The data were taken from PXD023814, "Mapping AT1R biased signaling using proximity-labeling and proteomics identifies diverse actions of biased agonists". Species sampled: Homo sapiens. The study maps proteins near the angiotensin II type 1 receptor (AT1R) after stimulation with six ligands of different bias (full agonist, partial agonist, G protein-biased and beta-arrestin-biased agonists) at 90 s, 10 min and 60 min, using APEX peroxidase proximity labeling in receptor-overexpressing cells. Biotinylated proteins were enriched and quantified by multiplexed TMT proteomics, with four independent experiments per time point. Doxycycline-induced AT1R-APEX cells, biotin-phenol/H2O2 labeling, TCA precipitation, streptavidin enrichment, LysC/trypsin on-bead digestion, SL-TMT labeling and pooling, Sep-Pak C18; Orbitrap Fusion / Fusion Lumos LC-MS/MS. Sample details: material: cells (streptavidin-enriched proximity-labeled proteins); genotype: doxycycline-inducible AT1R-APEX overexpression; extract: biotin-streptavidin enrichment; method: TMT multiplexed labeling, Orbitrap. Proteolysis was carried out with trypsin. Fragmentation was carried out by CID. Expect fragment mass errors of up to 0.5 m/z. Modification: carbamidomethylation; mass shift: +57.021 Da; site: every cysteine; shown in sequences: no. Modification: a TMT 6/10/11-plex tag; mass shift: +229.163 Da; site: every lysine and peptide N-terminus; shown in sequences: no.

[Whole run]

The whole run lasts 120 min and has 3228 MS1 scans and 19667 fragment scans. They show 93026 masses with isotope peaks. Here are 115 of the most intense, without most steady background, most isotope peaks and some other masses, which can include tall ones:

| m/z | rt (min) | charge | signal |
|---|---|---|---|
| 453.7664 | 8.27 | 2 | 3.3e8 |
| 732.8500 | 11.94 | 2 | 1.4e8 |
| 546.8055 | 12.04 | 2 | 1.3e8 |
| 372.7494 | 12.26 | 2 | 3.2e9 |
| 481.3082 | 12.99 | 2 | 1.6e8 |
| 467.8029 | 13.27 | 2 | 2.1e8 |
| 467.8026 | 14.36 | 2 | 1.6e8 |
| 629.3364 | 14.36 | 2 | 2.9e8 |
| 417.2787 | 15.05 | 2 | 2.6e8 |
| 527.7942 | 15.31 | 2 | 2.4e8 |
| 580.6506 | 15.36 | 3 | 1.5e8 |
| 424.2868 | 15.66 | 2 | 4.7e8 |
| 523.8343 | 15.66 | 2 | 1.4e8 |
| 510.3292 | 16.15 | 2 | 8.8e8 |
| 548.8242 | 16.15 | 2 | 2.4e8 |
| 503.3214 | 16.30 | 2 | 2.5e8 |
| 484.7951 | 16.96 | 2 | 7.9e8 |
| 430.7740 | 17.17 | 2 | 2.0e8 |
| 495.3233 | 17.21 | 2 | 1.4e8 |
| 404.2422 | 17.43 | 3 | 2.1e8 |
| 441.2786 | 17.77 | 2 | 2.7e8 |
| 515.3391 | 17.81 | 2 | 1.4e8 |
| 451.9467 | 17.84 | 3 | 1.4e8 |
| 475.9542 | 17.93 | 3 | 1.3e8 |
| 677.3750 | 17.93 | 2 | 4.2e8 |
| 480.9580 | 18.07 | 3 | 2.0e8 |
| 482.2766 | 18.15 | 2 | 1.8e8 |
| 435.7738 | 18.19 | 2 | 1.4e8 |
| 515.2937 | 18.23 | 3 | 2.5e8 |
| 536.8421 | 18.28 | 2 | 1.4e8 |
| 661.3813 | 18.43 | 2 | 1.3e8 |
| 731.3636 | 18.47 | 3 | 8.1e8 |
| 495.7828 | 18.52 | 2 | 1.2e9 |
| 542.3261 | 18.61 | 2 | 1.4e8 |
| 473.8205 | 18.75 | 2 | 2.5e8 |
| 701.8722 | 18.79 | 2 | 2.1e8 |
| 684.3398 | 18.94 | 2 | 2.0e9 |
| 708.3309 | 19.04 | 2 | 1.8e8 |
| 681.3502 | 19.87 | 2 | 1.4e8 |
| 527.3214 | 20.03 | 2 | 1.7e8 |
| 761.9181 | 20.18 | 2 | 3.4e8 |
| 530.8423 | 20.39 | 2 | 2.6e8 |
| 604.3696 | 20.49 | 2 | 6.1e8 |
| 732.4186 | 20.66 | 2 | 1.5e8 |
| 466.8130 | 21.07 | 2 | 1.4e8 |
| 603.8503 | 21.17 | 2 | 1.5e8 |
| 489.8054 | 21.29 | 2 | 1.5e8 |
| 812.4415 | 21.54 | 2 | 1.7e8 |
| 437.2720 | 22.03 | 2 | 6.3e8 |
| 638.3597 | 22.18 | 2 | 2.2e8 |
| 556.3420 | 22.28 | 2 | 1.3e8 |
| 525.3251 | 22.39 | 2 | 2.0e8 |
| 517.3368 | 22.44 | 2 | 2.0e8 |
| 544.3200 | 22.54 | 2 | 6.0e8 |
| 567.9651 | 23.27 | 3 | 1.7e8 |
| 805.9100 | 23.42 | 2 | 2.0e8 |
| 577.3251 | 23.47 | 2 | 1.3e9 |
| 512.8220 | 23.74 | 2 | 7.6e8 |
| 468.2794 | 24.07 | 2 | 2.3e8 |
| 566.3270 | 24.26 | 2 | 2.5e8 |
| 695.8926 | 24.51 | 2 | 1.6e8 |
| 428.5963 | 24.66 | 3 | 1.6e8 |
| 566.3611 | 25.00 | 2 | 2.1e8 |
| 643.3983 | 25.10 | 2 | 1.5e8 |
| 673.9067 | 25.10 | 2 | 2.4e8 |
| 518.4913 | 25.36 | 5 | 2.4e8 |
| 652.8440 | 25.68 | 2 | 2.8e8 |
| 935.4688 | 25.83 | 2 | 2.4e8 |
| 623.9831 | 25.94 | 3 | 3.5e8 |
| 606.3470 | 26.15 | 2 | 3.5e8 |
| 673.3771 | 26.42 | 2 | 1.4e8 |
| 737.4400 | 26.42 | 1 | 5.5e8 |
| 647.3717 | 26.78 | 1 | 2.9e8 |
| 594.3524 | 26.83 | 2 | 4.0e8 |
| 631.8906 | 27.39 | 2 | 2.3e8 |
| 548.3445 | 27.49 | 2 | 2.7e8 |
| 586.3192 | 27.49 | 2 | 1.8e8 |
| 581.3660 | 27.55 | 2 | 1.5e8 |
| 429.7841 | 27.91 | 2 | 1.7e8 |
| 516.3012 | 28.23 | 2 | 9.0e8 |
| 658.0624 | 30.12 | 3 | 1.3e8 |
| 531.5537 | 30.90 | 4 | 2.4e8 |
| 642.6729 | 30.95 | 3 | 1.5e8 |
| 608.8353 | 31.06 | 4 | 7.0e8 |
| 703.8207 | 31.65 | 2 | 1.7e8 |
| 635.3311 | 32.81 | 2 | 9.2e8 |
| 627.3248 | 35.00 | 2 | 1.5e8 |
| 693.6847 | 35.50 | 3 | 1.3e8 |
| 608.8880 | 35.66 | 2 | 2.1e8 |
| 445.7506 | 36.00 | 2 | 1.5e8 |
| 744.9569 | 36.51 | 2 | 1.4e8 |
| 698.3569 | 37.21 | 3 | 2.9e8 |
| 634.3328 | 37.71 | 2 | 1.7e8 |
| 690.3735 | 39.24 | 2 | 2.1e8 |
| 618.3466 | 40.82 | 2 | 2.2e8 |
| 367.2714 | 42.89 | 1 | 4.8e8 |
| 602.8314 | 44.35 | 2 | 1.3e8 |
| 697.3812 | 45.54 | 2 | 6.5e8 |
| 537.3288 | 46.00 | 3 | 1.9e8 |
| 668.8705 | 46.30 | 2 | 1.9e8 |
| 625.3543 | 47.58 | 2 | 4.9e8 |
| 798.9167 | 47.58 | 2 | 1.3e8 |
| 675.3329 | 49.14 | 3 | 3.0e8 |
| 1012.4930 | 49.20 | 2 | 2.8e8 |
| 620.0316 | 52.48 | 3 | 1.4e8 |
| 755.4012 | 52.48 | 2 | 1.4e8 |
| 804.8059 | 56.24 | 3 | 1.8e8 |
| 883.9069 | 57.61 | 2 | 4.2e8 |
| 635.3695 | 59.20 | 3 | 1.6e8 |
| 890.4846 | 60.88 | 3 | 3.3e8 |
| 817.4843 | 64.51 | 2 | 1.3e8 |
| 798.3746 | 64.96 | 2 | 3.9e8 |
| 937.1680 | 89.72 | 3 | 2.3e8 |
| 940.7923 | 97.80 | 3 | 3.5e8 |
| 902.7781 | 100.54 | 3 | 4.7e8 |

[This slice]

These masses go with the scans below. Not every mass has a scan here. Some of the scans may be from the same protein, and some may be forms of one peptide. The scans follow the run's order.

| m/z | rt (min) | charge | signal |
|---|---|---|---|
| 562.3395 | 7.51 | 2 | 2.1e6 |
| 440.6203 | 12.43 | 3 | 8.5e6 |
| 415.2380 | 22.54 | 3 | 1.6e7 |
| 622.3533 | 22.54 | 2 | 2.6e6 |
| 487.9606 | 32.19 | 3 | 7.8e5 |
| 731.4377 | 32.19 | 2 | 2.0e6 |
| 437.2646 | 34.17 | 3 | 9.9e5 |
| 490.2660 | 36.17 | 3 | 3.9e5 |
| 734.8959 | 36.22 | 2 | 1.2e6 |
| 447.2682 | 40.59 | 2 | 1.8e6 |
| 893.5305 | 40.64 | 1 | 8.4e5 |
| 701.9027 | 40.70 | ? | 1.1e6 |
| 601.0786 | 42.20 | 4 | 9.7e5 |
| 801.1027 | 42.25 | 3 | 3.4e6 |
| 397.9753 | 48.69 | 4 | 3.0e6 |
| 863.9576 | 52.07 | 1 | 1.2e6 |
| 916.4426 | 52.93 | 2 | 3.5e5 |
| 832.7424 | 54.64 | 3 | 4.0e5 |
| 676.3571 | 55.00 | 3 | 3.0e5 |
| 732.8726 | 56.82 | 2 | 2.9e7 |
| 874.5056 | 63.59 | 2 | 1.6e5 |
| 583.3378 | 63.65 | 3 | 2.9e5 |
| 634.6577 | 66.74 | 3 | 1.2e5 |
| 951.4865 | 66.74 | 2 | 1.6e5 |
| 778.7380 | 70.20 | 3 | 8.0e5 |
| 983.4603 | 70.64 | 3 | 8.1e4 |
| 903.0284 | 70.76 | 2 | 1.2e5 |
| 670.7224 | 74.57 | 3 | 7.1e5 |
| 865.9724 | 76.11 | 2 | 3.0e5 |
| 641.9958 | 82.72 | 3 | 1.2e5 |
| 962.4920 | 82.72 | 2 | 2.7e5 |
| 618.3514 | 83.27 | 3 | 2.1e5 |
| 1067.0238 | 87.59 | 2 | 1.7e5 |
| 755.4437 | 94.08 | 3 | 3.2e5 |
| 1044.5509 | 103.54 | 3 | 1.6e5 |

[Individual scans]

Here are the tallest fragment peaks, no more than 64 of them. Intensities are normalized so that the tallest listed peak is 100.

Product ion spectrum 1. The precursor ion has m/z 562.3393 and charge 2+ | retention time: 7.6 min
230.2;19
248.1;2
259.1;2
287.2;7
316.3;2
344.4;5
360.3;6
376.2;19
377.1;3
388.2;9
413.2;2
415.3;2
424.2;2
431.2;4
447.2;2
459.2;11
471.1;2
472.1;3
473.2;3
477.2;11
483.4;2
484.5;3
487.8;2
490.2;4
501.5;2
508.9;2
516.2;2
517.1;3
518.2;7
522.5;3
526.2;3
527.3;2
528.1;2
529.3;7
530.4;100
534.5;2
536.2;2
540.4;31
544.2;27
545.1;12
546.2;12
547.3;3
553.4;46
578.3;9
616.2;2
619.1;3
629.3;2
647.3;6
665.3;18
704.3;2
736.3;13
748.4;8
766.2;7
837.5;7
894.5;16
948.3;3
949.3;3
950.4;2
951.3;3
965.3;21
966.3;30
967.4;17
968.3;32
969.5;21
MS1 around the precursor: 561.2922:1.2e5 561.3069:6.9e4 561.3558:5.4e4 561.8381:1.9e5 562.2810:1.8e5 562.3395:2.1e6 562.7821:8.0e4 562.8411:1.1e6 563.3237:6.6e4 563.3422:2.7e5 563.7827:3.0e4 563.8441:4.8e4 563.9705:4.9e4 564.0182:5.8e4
Fragment matches:
ion	m/z
a_1	259.1
b_1	287.2
y_1	376.2
y_1 13C	377.1
b_2	388.2
a_3	431.2
b_3	459.2
y_2	477.2
a_4	518.2
p-H2O^2	553.4
y_3	578.3
b_5-H2O	629.3
y_4	665.3
y_5	736.3
b_6	748.4
y_6	837.5
Best match: GTASTTK [0.99]

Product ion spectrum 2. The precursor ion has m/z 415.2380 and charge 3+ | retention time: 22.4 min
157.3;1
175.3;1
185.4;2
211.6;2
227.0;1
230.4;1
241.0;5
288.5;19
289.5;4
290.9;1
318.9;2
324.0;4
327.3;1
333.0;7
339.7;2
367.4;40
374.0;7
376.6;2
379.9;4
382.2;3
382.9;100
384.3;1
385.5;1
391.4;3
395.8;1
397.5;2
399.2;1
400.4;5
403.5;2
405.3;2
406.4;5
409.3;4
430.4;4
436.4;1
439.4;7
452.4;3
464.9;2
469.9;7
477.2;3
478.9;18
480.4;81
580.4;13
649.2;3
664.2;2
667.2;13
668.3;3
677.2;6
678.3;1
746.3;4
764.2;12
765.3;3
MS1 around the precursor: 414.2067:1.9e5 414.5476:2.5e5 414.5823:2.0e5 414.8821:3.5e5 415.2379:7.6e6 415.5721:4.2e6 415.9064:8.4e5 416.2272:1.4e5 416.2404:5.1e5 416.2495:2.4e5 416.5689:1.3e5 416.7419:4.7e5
Fragment matches:
ion	m/z
y_2	288.5
b_4^2	333.0
b_1	367.4
y_6^2	382.9
y_7^2	439.4
a_2	452.4
b_6^2	478.9
b_2	480.4
y_4	580.4
y_5	667.2
y_5 13C	668.3
y_6	764.2
y_6 13C	765.3
Best match: HLPSYELR [0.99]

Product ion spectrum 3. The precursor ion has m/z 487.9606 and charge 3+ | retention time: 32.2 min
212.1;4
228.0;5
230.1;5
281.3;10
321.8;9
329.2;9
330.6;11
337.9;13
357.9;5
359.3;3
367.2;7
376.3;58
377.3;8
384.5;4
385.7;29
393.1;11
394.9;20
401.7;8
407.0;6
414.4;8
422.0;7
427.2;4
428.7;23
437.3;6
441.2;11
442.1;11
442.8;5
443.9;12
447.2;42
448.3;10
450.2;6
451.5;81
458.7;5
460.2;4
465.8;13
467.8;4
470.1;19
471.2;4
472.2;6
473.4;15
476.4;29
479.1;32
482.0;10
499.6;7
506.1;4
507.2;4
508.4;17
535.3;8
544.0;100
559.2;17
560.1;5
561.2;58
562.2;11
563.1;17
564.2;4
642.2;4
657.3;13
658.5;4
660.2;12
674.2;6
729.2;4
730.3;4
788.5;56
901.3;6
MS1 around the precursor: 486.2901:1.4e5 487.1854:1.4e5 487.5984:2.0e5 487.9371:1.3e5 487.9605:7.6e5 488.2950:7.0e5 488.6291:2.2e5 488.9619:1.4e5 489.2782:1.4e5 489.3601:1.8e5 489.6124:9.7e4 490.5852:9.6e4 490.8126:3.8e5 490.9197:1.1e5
Fragment matches:
ion	m/z
y_3^2	281.3
b_4-H2O^2	321.8
b_4^2	330.6
y_4^2	337.9
y_1	376.3
y_1 13C	377.3
b_5-H2O^2	385.7
b_5^2	394.9
y_5^2	401.7
y_2	447.2
y_2 13C	448.3
b_6^2	451.5
p-H2O^3	482.0
b_7^2	508.4
b_8^2	544.0
b_3	559.2
b_3 13C	560.1
y_3	561.2
y_3 13C	562.2
y_4-NH3	657.3
b_4	660.2
b_5	788.5
b_6	901.3
Best match: DTLTQLNAK [0.99]

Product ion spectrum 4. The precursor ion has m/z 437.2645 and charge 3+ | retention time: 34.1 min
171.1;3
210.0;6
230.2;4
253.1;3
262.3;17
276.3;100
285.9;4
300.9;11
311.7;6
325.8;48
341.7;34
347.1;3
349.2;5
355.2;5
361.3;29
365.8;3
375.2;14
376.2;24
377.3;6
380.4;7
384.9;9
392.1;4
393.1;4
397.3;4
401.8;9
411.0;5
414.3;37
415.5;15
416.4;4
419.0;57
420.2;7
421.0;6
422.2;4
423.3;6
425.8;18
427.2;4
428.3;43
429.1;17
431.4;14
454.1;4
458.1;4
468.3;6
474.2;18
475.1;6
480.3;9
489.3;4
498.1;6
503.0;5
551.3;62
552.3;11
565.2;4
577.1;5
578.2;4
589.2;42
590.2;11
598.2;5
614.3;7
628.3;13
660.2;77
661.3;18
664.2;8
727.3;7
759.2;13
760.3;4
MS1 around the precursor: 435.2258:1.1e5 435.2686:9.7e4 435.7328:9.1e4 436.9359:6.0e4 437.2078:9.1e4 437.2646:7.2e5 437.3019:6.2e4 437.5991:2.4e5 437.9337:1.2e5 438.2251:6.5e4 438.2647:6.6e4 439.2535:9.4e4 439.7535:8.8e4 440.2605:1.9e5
Fragment matches:
ion	m/z
b_3^2	276.3
b_4^2	325.8
b_5^2	361.3
y_3	375.2
b_2	414.3
b_6^2	419.0
p-H2O^3	431.4
b_7^2	468.3
y_4	474.2
y_4 13C	475.1
b_3	551.3
b_3 13C	552.3
y_5	589.2
y_5 13C	590.2
y_6	660.2
y_6 13C	661.3
y_7	759.2
y_7 13C	760.3
Best match: ALHVADVSLR [0.99]

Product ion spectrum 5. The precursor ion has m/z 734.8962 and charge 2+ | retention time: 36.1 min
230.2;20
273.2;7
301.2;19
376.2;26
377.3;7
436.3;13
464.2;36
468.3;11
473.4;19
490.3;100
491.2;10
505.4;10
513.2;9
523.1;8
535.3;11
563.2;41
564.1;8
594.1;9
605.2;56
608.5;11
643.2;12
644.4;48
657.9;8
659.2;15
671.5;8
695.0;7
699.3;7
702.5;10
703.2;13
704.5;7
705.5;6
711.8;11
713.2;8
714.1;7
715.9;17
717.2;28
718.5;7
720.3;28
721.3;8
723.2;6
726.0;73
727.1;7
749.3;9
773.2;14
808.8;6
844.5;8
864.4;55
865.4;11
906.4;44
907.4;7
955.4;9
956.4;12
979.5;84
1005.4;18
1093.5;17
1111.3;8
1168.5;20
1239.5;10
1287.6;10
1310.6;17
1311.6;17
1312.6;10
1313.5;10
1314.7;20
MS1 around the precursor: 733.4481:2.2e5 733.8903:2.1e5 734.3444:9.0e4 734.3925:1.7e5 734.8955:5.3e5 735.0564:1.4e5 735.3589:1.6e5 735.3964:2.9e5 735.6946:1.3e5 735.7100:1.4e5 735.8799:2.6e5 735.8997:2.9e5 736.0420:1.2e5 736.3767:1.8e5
Fragment matches:
ion	m/z
a_1	273.2
b_1	301.2
y_1	376.2
y_1 13C	377.3
a_2	436.3
b_2	464.2
y_2	490.3
y_2 13C	491.2
a_3	535.3
b_3	563.2
b_3 13C	564.1
y_3	605.2
y_4	720.3
y_4 13C	721.3
p-H2O^2	726.0
b_4	749.3
b_5	864.4
b_5 13C	865.4
y_5	906.4
y_5 13C	907.4
b_6	979.5
y_6	1005.4
b_7	1093.5
y_7	1168.5
Best match: AYVWDN(deam)NK [0.98]

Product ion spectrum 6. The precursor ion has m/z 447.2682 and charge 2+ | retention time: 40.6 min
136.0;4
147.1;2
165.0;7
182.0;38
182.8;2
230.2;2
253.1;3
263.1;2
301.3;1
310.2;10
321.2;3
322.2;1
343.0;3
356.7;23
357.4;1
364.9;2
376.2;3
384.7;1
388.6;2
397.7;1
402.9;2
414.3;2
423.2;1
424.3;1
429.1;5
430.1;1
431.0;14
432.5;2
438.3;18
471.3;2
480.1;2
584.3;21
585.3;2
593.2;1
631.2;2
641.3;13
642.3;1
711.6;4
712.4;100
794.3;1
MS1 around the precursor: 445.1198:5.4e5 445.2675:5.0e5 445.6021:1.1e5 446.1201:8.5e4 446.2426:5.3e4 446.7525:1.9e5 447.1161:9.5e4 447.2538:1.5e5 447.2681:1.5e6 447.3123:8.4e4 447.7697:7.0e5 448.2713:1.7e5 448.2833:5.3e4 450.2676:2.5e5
Fragment matches:
ion	m/z
Y immonium	136.0
y_1-NH3	165.0
y_1	182.0
y_2	253.1
y_3	310.2
b_2	414.3
p-H2O^2	438.3
b_4	584.3
b_4 13C	585.3
b_5	641.3
b_5 13C	642.3
b_6	712.4
Best match: AIGIGAY [0.99]

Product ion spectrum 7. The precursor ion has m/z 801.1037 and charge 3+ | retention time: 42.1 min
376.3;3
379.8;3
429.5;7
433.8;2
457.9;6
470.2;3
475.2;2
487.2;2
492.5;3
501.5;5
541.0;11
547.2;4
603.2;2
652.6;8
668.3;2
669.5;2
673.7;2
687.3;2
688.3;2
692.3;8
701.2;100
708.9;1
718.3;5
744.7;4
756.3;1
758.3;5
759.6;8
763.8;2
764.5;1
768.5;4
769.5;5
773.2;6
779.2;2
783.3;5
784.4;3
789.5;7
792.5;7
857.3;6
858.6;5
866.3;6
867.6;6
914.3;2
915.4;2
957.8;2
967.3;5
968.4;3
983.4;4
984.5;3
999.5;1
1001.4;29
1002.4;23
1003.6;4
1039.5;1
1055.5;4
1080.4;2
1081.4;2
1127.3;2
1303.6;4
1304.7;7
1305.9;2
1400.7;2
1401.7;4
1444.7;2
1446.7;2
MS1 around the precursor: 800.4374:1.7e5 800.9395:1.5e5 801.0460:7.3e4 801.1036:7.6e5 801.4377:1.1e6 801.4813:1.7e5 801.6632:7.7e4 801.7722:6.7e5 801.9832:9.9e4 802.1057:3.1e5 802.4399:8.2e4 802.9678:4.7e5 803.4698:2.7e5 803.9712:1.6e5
Fragment matches:
ion	m/z
y_4	470.2
b_3	487.2
y_6	668.3
b_5	687.3
y_14^2	701.2
b_6	758.3
b_15-H2O^2	759.6
b_15^2	768.5
b_7	857.3
y_8	866.3
b_8	914.3
b_8 13C	915.4
y_9	967.3
y_9 13C	968.4
b_9-H2O	983.4
b_9-H2O 13C	984.5
b_9	1001.4
y_13	1303.6
Best match: GSLAEAVGSPPPAATPTPTPPTR [0.99]

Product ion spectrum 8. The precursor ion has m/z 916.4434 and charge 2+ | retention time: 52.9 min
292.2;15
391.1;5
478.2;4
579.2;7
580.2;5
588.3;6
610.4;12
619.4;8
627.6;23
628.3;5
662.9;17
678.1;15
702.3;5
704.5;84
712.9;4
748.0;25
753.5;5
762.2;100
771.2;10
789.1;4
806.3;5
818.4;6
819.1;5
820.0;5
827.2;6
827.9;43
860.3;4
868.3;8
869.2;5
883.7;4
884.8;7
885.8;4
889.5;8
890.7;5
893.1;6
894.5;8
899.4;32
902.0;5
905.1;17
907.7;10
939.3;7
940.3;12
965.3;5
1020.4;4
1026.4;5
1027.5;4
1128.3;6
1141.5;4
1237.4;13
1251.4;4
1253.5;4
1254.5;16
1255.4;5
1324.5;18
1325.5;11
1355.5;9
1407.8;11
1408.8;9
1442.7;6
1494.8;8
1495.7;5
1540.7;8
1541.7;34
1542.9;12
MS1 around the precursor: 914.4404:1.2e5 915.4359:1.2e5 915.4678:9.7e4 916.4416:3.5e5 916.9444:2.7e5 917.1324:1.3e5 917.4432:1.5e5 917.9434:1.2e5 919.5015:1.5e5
Fragment matches:
ion	m/z
y_2	292.2
y_3	391.1
y_5	579.2
y_7	806.3
b_5	868.3
b_5 13C	869.2
p-H2O^2	907.7
b_6	939.3
b_7	1026.4
b_9	1253.5
b_12	1540.7
Best match: EM(ox)AQYASNITSVLC [0.85]

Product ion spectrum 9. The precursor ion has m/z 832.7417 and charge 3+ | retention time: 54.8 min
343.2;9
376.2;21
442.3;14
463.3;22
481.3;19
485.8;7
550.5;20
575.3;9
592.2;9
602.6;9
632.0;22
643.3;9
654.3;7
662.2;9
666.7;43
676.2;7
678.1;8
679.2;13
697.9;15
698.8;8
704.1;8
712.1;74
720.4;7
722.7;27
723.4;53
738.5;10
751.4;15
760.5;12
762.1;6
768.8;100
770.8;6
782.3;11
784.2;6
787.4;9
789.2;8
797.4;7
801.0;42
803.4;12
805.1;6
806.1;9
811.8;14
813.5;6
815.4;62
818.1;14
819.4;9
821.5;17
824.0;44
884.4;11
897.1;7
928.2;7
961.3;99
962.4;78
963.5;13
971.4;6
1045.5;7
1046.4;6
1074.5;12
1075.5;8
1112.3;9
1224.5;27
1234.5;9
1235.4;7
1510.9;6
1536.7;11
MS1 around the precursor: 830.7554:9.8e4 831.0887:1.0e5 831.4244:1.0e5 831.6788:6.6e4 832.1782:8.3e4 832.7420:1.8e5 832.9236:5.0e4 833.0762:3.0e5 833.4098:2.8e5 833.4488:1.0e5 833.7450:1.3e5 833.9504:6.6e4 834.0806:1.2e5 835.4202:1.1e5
Fragment matches:
ion	m/z
b_1	343.2
y_9^2	481.3
b_6^2	485.8
b_7^2	550.5
y_5	575.3
b_8^2	632.0
b_3	643.3
y_6	662.2
b_9^2	712.1
b_10^2	768.8
y_14^2	813.5
y_9 or b_14^2	961.3
b_16-H2O^2	1045.5
y_10	1074.5
y_10 13C	1075.5
b_17^2	1112.3
y_11	1234.5
y_11 13C	1235.4
Best match: LHYPMVEYCIPTTSGEDVR [0.99]

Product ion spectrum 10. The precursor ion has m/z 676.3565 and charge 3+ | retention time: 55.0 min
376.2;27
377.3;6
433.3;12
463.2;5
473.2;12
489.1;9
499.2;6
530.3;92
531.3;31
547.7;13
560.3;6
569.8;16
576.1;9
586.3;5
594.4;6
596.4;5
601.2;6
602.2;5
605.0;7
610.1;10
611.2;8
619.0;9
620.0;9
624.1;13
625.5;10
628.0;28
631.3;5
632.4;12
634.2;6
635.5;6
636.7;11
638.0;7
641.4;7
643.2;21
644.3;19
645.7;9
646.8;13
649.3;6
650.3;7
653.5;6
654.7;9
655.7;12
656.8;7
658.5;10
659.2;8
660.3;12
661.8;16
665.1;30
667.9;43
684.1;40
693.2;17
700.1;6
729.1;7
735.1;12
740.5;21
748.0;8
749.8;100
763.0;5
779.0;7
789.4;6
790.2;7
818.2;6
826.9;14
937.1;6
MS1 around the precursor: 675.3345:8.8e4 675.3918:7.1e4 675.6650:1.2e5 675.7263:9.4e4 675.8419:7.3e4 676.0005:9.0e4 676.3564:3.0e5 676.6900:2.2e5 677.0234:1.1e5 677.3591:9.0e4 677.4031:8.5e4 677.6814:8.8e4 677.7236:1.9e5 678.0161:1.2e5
Fragment matches:
ion	m/z
y_1	376.2
y_1 13C	377.3
y_2	433.3
b_3-H2O	499.2
y_3	530.3
y_3 13C	531.3
b_4-H2O	586.3
y_4	643.2
y_11^2	646.8
b_12-H2O^2	684.1
b_12^2	693.2
b_13^2	749.8
Best match: SAESMSDGVGSFLPGK [0.90]

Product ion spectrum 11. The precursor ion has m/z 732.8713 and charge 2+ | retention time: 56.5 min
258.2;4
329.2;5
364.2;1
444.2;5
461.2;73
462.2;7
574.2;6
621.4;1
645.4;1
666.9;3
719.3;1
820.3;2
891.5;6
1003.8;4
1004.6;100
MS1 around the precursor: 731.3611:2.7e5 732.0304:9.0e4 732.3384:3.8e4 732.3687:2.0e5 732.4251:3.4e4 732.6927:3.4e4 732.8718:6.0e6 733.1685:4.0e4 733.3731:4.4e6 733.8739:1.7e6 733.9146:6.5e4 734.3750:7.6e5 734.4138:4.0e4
Fragment matches:
ion	m/z
y_3	364.2
y_4-NH3	444.2
y_4	461.2
y_4 13C	462.2
y_5	574.2
b_4	719.3
b_5	820.3
b_6	891.5
b_7	1004.6
Best match: NFDLTAIPCAN [0.99]

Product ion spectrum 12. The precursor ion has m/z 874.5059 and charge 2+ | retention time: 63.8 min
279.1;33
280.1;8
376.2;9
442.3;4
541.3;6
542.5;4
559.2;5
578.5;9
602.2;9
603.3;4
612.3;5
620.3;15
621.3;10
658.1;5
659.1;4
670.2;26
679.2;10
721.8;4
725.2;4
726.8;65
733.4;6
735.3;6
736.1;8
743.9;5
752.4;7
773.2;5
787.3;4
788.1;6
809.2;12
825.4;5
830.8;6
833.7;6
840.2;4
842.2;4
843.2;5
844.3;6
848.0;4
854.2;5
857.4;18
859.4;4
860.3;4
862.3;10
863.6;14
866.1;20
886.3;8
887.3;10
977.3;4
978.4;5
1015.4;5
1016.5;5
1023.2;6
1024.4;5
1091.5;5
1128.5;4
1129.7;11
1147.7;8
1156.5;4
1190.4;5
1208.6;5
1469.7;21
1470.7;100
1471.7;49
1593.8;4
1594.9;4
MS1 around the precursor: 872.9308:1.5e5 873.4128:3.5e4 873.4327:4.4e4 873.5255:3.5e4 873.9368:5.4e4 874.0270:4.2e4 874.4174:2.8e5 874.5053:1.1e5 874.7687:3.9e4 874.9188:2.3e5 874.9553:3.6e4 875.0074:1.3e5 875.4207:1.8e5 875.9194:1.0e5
Fragment matches:
ion	m/z
y_1	376.2
b_3-H2O	541.3
b_3	559.2
y_3-H2O	602.2
y_3	620.3
b_4	658.1
y_4	733.4
y_5-H2O	844.3
y_5	862.3
b_6	886.3
y_6	977.3
b_7	1015.4
b_8	1128.5
b_9-NH3	1208.6
Best match: NNTVIDELPFK [0.90]

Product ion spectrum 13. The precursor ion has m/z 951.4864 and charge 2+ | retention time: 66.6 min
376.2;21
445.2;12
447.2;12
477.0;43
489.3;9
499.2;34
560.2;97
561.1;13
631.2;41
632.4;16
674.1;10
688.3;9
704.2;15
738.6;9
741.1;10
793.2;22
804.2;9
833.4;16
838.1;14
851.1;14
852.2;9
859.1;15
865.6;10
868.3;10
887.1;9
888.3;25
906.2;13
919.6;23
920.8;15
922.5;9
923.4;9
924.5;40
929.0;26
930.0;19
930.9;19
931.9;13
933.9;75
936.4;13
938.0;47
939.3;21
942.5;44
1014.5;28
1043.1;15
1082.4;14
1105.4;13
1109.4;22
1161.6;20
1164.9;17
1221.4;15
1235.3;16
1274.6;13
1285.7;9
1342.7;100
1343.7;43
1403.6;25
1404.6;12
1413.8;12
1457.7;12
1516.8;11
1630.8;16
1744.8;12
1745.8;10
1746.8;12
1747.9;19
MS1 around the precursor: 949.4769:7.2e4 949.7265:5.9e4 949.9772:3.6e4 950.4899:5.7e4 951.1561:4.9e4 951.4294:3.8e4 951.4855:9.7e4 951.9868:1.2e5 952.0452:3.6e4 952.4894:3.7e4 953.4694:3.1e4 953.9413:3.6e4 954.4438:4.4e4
Fragment matches:
ion	m/z
b_2	445.2
y_4	499.2
b_3	560.2
b_3 13C	561.1
b_5	704.2
b_6-H2O	833.4
y_7	888.3
p-H2O^2	942.5
b_7	1014.5
b_8	1161.6
b_9	1274.6
y_10	1285.7
y_11	1342.7
y_11 13C	1343.7
b_10	1403.6
b_10 13C	1404.6
y_12	1457.7
b_11	1516.8
b_12	1630.8
Best match: SQDGSFYFLELNPR [0.99]

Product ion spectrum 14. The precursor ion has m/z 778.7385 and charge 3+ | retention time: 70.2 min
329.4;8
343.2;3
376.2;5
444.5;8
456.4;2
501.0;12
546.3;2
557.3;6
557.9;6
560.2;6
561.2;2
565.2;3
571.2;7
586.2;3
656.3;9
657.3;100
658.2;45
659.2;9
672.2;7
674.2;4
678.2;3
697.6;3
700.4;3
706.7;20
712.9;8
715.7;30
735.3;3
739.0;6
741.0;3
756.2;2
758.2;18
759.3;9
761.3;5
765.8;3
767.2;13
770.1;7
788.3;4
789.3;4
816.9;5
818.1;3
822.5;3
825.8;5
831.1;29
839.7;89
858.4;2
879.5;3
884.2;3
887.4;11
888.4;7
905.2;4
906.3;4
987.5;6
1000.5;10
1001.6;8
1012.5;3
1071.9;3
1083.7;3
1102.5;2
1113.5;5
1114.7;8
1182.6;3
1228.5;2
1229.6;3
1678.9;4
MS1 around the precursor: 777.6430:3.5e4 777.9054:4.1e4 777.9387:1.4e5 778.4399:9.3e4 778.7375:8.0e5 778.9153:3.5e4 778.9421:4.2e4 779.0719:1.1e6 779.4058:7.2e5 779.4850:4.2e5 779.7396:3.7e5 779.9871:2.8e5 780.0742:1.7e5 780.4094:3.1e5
Fragment matches:
ion	m/z
y_5^2 or b_1	329.4
b_8^2	501.0
b_9^2	557.3
y_4	560.2
y_4 13C	561.2
b_4	586.2
b_5-NH3	656.3
y_5	657.3
y_5 13C	658.2
b_12-H2O^2 or b_12-NH3^2	706.7
y_6	758.2
y_6 13C	759.3
b_6	788.3
b_14^2	839.7
b_7	887.4
y_7	905.2
b_8	1000.5
b_8 13C	1001.6
b_9	1113.5
b_10	1228.5
Best match: VASVSDVLLDNSFTPPCQR [0.99]

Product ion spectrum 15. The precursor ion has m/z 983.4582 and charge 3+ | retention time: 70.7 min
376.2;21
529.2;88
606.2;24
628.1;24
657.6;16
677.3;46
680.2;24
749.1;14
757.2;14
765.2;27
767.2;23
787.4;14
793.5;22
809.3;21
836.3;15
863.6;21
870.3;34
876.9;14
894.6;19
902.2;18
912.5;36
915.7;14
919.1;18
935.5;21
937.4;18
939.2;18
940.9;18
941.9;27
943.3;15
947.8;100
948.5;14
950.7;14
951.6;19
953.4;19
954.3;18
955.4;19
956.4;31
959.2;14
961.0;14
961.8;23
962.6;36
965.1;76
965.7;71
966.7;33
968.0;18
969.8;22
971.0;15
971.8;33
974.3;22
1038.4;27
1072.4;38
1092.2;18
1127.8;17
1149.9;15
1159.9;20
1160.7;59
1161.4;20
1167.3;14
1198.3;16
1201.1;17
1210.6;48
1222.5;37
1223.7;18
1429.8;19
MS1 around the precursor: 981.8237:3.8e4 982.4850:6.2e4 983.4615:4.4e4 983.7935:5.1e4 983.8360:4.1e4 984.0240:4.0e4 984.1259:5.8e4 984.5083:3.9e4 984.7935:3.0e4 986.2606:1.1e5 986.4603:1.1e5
Fragment matches:
ion	m/z
y_4	529.2
y_5	628.1
b_4	680.2
y_20^3	757.2
y_6	765.2
b_5	767.2
y_7	836.3
y_15^2 or y_23^3	863.6
b_15^2	956.4
y_9	1038.4
b_19^2	1160.7
y_10	1167.3
b_20^2	1210.6
b_9	1222.5
Best match: MYGVSPWGDSPIDFEDSAHVPCPR [0.90]

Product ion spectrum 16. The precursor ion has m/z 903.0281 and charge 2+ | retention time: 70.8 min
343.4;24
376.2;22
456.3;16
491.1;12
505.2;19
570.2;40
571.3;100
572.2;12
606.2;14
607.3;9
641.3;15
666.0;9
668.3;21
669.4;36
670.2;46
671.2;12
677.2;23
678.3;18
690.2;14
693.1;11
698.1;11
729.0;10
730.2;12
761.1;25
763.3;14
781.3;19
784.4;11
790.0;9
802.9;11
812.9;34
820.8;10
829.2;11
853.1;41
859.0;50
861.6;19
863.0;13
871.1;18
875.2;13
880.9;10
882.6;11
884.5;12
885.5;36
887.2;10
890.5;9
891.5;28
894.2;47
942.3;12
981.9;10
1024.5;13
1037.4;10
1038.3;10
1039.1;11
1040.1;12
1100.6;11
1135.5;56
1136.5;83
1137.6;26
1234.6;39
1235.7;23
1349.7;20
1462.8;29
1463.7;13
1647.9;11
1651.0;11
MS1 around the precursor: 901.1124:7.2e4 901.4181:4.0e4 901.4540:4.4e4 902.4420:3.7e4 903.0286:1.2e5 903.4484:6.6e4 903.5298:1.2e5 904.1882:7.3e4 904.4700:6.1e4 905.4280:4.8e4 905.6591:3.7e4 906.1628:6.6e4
Fragment matches:
ion	m/z
y_1	376.2
b_2	456.3
y_2	505.2
b_3	571.3
b_3 13C	572.2
y_3	668.3
b_4	670.2
b_4 13C	671.2
y_4	781.3
p-H2O^2	894.2
b_7	1024.5
y_7	1135.5
y_8	1234.6
y_8 13C	1235.7
y_9	1349.7
y_10	1462.8
y_10 13C	1463.7
Best match: ILN(deam)VPQELYEK [0.60]; else ILNVPQ(deam)ELYEK [0.25]

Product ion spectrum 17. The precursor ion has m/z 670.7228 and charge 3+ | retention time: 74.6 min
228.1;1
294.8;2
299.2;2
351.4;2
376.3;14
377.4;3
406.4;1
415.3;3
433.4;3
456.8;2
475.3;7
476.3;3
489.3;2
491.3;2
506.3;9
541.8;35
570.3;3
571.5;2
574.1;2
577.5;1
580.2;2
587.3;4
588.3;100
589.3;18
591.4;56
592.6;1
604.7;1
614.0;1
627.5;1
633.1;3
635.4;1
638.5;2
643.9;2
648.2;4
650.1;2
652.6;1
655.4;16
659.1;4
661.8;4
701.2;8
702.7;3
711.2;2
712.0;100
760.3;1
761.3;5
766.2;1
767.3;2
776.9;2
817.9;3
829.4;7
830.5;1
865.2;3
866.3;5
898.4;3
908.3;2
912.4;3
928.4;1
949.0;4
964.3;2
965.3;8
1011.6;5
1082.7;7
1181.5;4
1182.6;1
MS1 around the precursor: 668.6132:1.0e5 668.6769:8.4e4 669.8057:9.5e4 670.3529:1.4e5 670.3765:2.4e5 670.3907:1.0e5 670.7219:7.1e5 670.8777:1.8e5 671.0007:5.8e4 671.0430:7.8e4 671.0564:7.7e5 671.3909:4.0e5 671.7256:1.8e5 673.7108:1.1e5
Fragment matches:
ion	m/z
y_3^2	294.8
y_4^2	351.4
y_1	376.3
y_1 13C	377.4
y_5^2	415.3
y_2	491.3
b_7^2	506.3
b_8^2	541.8
y_3-H2O	570.3
y_3	588.3
y_3 13C	589.3
b_9^2	591.4
b_10^2	655.4
y_4	701.2
b_11^2	712.0
b_13^2	817.9
y_5	829.4
y_5 13C	830.5
b_6	912.4
b_7	1011.6
b_9	1181.5
b_9 13C	1182.6
Best match: LLDPEDVAVQLPDK [0.99]

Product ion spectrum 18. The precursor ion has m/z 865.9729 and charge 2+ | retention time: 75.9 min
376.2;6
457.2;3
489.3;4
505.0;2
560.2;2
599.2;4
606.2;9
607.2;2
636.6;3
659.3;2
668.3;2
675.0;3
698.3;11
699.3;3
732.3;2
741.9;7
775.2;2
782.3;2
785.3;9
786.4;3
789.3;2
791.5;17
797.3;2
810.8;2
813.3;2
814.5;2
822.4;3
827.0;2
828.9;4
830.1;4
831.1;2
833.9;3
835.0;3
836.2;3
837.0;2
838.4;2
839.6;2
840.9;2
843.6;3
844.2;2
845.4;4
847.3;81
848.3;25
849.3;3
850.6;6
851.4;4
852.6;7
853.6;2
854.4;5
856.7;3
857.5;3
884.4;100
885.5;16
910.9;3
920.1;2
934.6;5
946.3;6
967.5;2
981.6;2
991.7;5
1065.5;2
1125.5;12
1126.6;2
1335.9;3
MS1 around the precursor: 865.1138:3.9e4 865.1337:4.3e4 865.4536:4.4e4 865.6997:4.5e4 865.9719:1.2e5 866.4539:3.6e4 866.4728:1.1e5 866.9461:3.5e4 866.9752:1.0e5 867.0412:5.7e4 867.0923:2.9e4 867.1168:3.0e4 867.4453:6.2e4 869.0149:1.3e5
Fragment matches:
ion	m/z
b_2	457.2
y_5	606.2
y_5 13C	607.2
b_5	785.3
b_5 13C	786.4
y_8	847.3
y_8 13C	848.3
b_6	884.4
b_6 13C	885.5
y_9	946.3
b_9	1125.5
b_9 13C	1126.6
Best match: QVQAEVPGSPIFVM [0.80]

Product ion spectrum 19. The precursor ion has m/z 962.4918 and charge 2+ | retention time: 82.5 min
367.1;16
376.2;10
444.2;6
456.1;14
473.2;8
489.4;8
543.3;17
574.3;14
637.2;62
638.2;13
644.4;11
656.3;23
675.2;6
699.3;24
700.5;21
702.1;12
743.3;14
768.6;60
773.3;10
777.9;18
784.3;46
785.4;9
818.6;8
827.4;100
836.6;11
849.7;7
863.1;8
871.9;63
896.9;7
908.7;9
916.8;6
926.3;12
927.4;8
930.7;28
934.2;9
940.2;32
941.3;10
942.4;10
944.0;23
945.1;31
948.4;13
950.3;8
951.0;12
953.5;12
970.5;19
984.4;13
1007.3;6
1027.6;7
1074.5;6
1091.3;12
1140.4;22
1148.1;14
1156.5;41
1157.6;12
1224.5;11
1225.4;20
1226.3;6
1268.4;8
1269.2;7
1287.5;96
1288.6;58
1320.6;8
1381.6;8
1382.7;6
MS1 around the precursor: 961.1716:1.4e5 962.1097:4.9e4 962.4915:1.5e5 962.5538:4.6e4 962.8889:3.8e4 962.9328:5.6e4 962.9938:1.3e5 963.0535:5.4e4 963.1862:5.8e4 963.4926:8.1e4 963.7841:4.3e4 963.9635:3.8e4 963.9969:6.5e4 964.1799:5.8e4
Fragment matches:
ion	m/z
b_2	444.2
b_3	543.3
y_6	637.2
y_6 13C	638.2
b_4	656.3
b_5	784.3
b_5 13C	785.4
p-H2O^2	953.5
b_6	970.5
b_7	1027.6
y_10	1140.4
b_8	1156.5
b_8 13C	1157.6
y_11	1268.4
y_11 13C	1269.2
b_9	1287.5
b_9 13C	1288.6
y_12	1381.6
y_12 13C	1382.7
Best match: DVVLQWGEMPTSVAY [0.99]

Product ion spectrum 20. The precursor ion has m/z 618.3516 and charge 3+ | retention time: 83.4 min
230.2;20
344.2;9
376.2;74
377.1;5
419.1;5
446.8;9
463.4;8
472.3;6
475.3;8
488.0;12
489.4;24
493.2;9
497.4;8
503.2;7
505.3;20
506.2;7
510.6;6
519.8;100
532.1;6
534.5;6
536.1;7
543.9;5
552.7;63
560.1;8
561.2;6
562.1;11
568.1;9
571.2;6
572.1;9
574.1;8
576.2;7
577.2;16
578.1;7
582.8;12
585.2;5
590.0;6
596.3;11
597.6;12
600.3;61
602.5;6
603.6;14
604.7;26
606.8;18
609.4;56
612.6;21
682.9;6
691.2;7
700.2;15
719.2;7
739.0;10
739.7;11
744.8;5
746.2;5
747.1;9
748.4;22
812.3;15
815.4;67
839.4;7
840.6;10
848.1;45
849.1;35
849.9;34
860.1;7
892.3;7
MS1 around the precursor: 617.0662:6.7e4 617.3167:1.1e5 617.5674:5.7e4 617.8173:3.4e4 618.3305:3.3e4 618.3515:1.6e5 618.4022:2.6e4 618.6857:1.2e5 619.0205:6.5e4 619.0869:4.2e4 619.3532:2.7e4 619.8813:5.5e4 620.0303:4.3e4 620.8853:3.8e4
Fragment matches: none made
Best match: no reliable match

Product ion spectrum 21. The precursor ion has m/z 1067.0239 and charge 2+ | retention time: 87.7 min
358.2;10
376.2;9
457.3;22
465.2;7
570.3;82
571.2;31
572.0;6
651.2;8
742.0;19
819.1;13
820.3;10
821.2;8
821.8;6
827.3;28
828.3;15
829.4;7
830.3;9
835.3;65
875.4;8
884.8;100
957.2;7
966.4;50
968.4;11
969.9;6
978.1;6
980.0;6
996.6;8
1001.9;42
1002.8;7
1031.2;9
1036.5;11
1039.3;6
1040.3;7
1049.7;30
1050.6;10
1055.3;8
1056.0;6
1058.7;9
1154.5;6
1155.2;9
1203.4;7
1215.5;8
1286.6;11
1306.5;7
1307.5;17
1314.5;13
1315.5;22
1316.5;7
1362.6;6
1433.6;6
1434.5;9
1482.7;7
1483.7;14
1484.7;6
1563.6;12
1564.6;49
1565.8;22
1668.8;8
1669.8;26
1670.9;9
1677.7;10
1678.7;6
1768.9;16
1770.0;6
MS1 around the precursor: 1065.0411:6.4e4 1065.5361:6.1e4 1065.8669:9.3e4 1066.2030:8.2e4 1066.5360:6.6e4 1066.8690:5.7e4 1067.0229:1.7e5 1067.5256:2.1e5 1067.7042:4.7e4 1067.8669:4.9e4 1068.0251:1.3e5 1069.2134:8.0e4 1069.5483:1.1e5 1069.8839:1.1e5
Fragment matches:
ion	m/z
b_1	358.2
b_2	457.3
y_4	465.2
b_3	570.3
b_3 13C	571.2
y_5	651.2
y_7	819.1
b_5	827.3
b_5 13C	828.3
b_7	1039.3
b_8	1154.5
y_11	1306.5
b_9	1314.5
b_11	1482.7
y_13	1563.6
b_12	1668.8
Best match: QVLPCPDDCPAWVYAL [0.99]

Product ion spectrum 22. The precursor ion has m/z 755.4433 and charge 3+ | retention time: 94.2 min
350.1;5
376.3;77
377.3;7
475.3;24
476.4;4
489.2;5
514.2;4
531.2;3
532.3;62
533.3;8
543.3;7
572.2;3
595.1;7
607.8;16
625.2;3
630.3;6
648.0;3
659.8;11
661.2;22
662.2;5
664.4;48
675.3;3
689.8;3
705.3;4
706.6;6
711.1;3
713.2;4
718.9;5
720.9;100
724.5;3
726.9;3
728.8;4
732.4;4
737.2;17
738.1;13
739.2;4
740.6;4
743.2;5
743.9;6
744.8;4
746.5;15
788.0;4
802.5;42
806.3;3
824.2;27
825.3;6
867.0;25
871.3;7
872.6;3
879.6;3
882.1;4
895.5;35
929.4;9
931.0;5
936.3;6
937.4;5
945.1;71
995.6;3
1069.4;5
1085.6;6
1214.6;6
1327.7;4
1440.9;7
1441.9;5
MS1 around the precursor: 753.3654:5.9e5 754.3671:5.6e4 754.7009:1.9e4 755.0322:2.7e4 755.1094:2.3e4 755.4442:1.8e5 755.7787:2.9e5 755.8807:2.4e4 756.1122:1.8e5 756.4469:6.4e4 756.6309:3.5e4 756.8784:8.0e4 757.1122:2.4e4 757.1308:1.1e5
Fragment matches:
ion	m/z
y_1	376.3
y_1 13C	377.3
y_2	475.3
y_2 13C	476.4
y_3	532.3
y_3 13C	533.3
b_8^2	543.3
b_9^2	607.8
y_4	661.2
y_4 13C	662.2
b_10^2	664.4
b_11^2	720.9
b_12^2	802.5
y_5-H2O	806.3
y_5	824.2
y_5 13C	825.3
b_13^2	867.0
b_14^2	895.5
b_15^2	945.1
b_8	1085.6
b_9	1214.6
b_10	1327.7
b_11	1440.9
b_11 13C	1441.9
Best match: TLLNTVDVELIYEGVK [0.99]

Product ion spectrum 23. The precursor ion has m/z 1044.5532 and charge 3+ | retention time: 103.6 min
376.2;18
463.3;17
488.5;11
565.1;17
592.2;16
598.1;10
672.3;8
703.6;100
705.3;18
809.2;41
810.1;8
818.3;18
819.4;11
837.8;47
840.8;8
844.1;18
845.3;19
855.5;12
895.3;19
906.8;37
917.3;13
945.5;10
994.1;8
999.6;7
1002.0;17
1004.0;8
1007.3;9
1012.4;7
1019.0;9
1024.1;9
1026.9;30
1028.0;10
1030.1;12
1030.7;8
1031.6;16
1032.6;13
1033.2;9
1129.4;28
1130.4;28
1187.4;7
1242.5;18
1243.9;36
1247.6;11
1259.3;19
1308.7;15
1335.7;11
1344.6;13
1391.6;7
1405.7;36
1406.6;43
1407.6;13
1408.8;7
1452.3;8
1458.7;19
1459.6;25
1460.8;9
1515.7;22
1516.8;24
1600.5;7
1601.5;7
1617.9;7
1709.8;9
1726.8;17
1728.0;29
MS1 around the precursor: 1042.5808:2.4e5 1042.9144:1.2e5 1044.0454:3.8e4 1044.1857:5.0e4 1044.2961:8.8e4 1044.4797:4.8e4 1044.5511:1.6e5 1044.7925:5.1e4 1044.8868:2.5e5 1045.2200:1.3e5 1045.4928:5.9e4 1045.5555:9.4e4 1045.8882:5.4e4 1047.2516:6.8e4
Fragment matches:
ion	m/z
y_1	376.2
y_2	463.3
y_3	592.2
b_9^2	672.3
y_10^2	703.6
y_4	705.3
y_12^2	809.2
y_5	818.3
y_5 13C	819.4
y_13^2	837.8
b_5	844.1
y_14^2	895.3
y_6	917.3
y_15^2	945.5
y_16^2	1002.0
b_6-H2O	1012.4
y_7-NH3	1031.6
y_7-NH3 13C	1032.6
b_7	1129.4
b_8	1242.5
y_9	1308.7
y_10	1405.7
b_10	1458.7
b_11	1515.7
b_11 13C	1516.8
b_13	1726.8
Best match: EEDLQWVLTDGPNPPYMVLLESK [0.99]

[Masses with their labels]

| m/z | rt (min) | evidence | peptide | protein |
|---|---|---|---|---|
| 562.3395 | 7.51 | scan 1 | GTASTTK | ROR2 |
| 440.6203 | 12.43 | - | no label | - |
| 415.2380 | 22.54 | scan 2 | HLPSYELR | ACACA (or a close relative) |
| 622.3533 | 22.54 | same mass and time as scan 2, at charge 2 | HLPSYELR | ACACA (or a close relative) |
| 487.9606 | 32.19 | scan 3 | DTLTQLNAK | UTRN |
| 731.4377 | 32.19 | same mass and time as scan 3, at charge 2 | DTLTQLNAK | UTRN |
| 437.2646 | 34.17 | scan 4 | ALHVADVSLR | ACACA |
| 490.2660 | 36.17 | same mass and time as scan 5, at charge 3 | AYVWDN(deam)NK | ACACA |
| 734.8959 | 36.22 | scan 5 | AYVWDN(deam)NK | ACACA |
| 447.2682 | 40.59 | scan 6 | AIGIGAY | ACACA (or a close relative) |
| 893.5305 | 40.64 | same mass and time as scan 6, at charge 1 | AIGIGAY | ACACA (or a close relative) |
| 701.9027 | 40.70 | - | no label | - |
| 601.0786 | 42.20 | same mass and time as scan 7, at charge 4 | GSLAEAVGSPPPAATPTPTPPTR | EPN1 |
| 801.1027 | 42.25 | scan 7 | GSLAEAVGSPPPAATPTPTPPTR | EPN1 |
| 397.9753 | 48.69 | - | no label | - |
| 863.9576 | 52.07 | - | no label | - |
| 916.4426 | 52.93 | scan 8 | EM(ox)AQYASNITSVLC | ACACA |
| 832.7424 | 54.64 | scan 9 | LHYPMVEYCIPTTSGEDVR | UTRN |
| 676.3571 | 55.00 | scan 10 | SAESMSDGVGSFLPGK | GAB2 |
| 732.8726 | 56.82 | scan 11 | NFDLTAIPCAN | ACACA |
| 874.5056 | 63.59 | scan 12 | NNTVIDELPFK | GAB2 |
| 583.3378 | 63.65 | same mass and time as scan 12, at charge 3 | NNTVIDELPFK | GAB2 |
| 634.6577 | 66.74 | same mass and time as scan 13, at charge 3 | SQDGSFYFLELNPR | ACACA |
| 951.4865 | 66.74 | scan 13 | SQDGSFYFLELNPR | ACACA |
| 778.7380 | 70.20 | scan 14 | VASVSDVLLDNSFTPPCQR | ACACA |
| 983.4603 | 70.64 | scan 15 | MYGVSPWGDSPIDFEDSAHVPCPR | ACACA |
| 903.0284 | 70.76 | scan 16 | ILN(deam)VPQELYEK (site uncertain) | ACACA |
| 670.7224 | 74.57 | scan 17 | LLDPEDVAVQLPDK | UTRN |
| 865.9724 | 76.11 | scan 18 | QVQAEVPGSPIFVM (uncertain) | ACACA, if the peptide is right |
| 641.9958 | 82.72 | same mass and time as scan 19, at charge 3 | DVVLQWGEMPTSVAY | TNIK (or a close relative) |
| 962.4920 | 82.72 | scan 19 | DVVLQWGEMPTSVAY | TNIK (or a close relative) |
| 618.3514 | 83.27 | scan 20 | no label | - |
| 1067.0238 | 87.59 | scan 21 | QVLPCPDDCPAWVYAL | ROR2 |
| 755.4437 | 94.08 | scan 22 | TLLNTVDVELIYEGVK | ACACA |
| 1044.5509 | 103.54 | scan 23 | EEDLQWVLTDGPNPPYMVLLESK | NCSTN |

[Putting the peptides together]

- Scans 1 and 21: 2 peptides of Tyrosine-protein kinase transmembrane receptor ROR2 (ROR2, Q01974). These scans cover residues 326-332 and 709-724 of its 943 residues.
- Scans 2, 4, 5, 6, 8, 11, 13, 14, 15, 16 and 22: 11 peptides of Acetyl-CoA carboxylase 1 (ACACA, Q13085). These scans cover residues 278-288, 428-441, 479-502, 636-645, 665-680, 921-934, 1089-1096, 1214-1232, 1388-1398, 1824-1830 and 2261-2268 of its 2346 residues. 2 of the peptides could also come from a close relative. Scan 18 may belong here too.
- Scans 3, 9 and 17: 3 peptides of Utrophin (UTRN, P46939). These scans cover residues 227-240, 1948-1956 and 3109-3127 of its 3433 residues.
- Scans 10 and 12: 2 peptides of GRB2-associated-binding protein 2 (GAB2, Q9UQC2). These scans cover residues 422-437 and 532-542 of its 676 residues.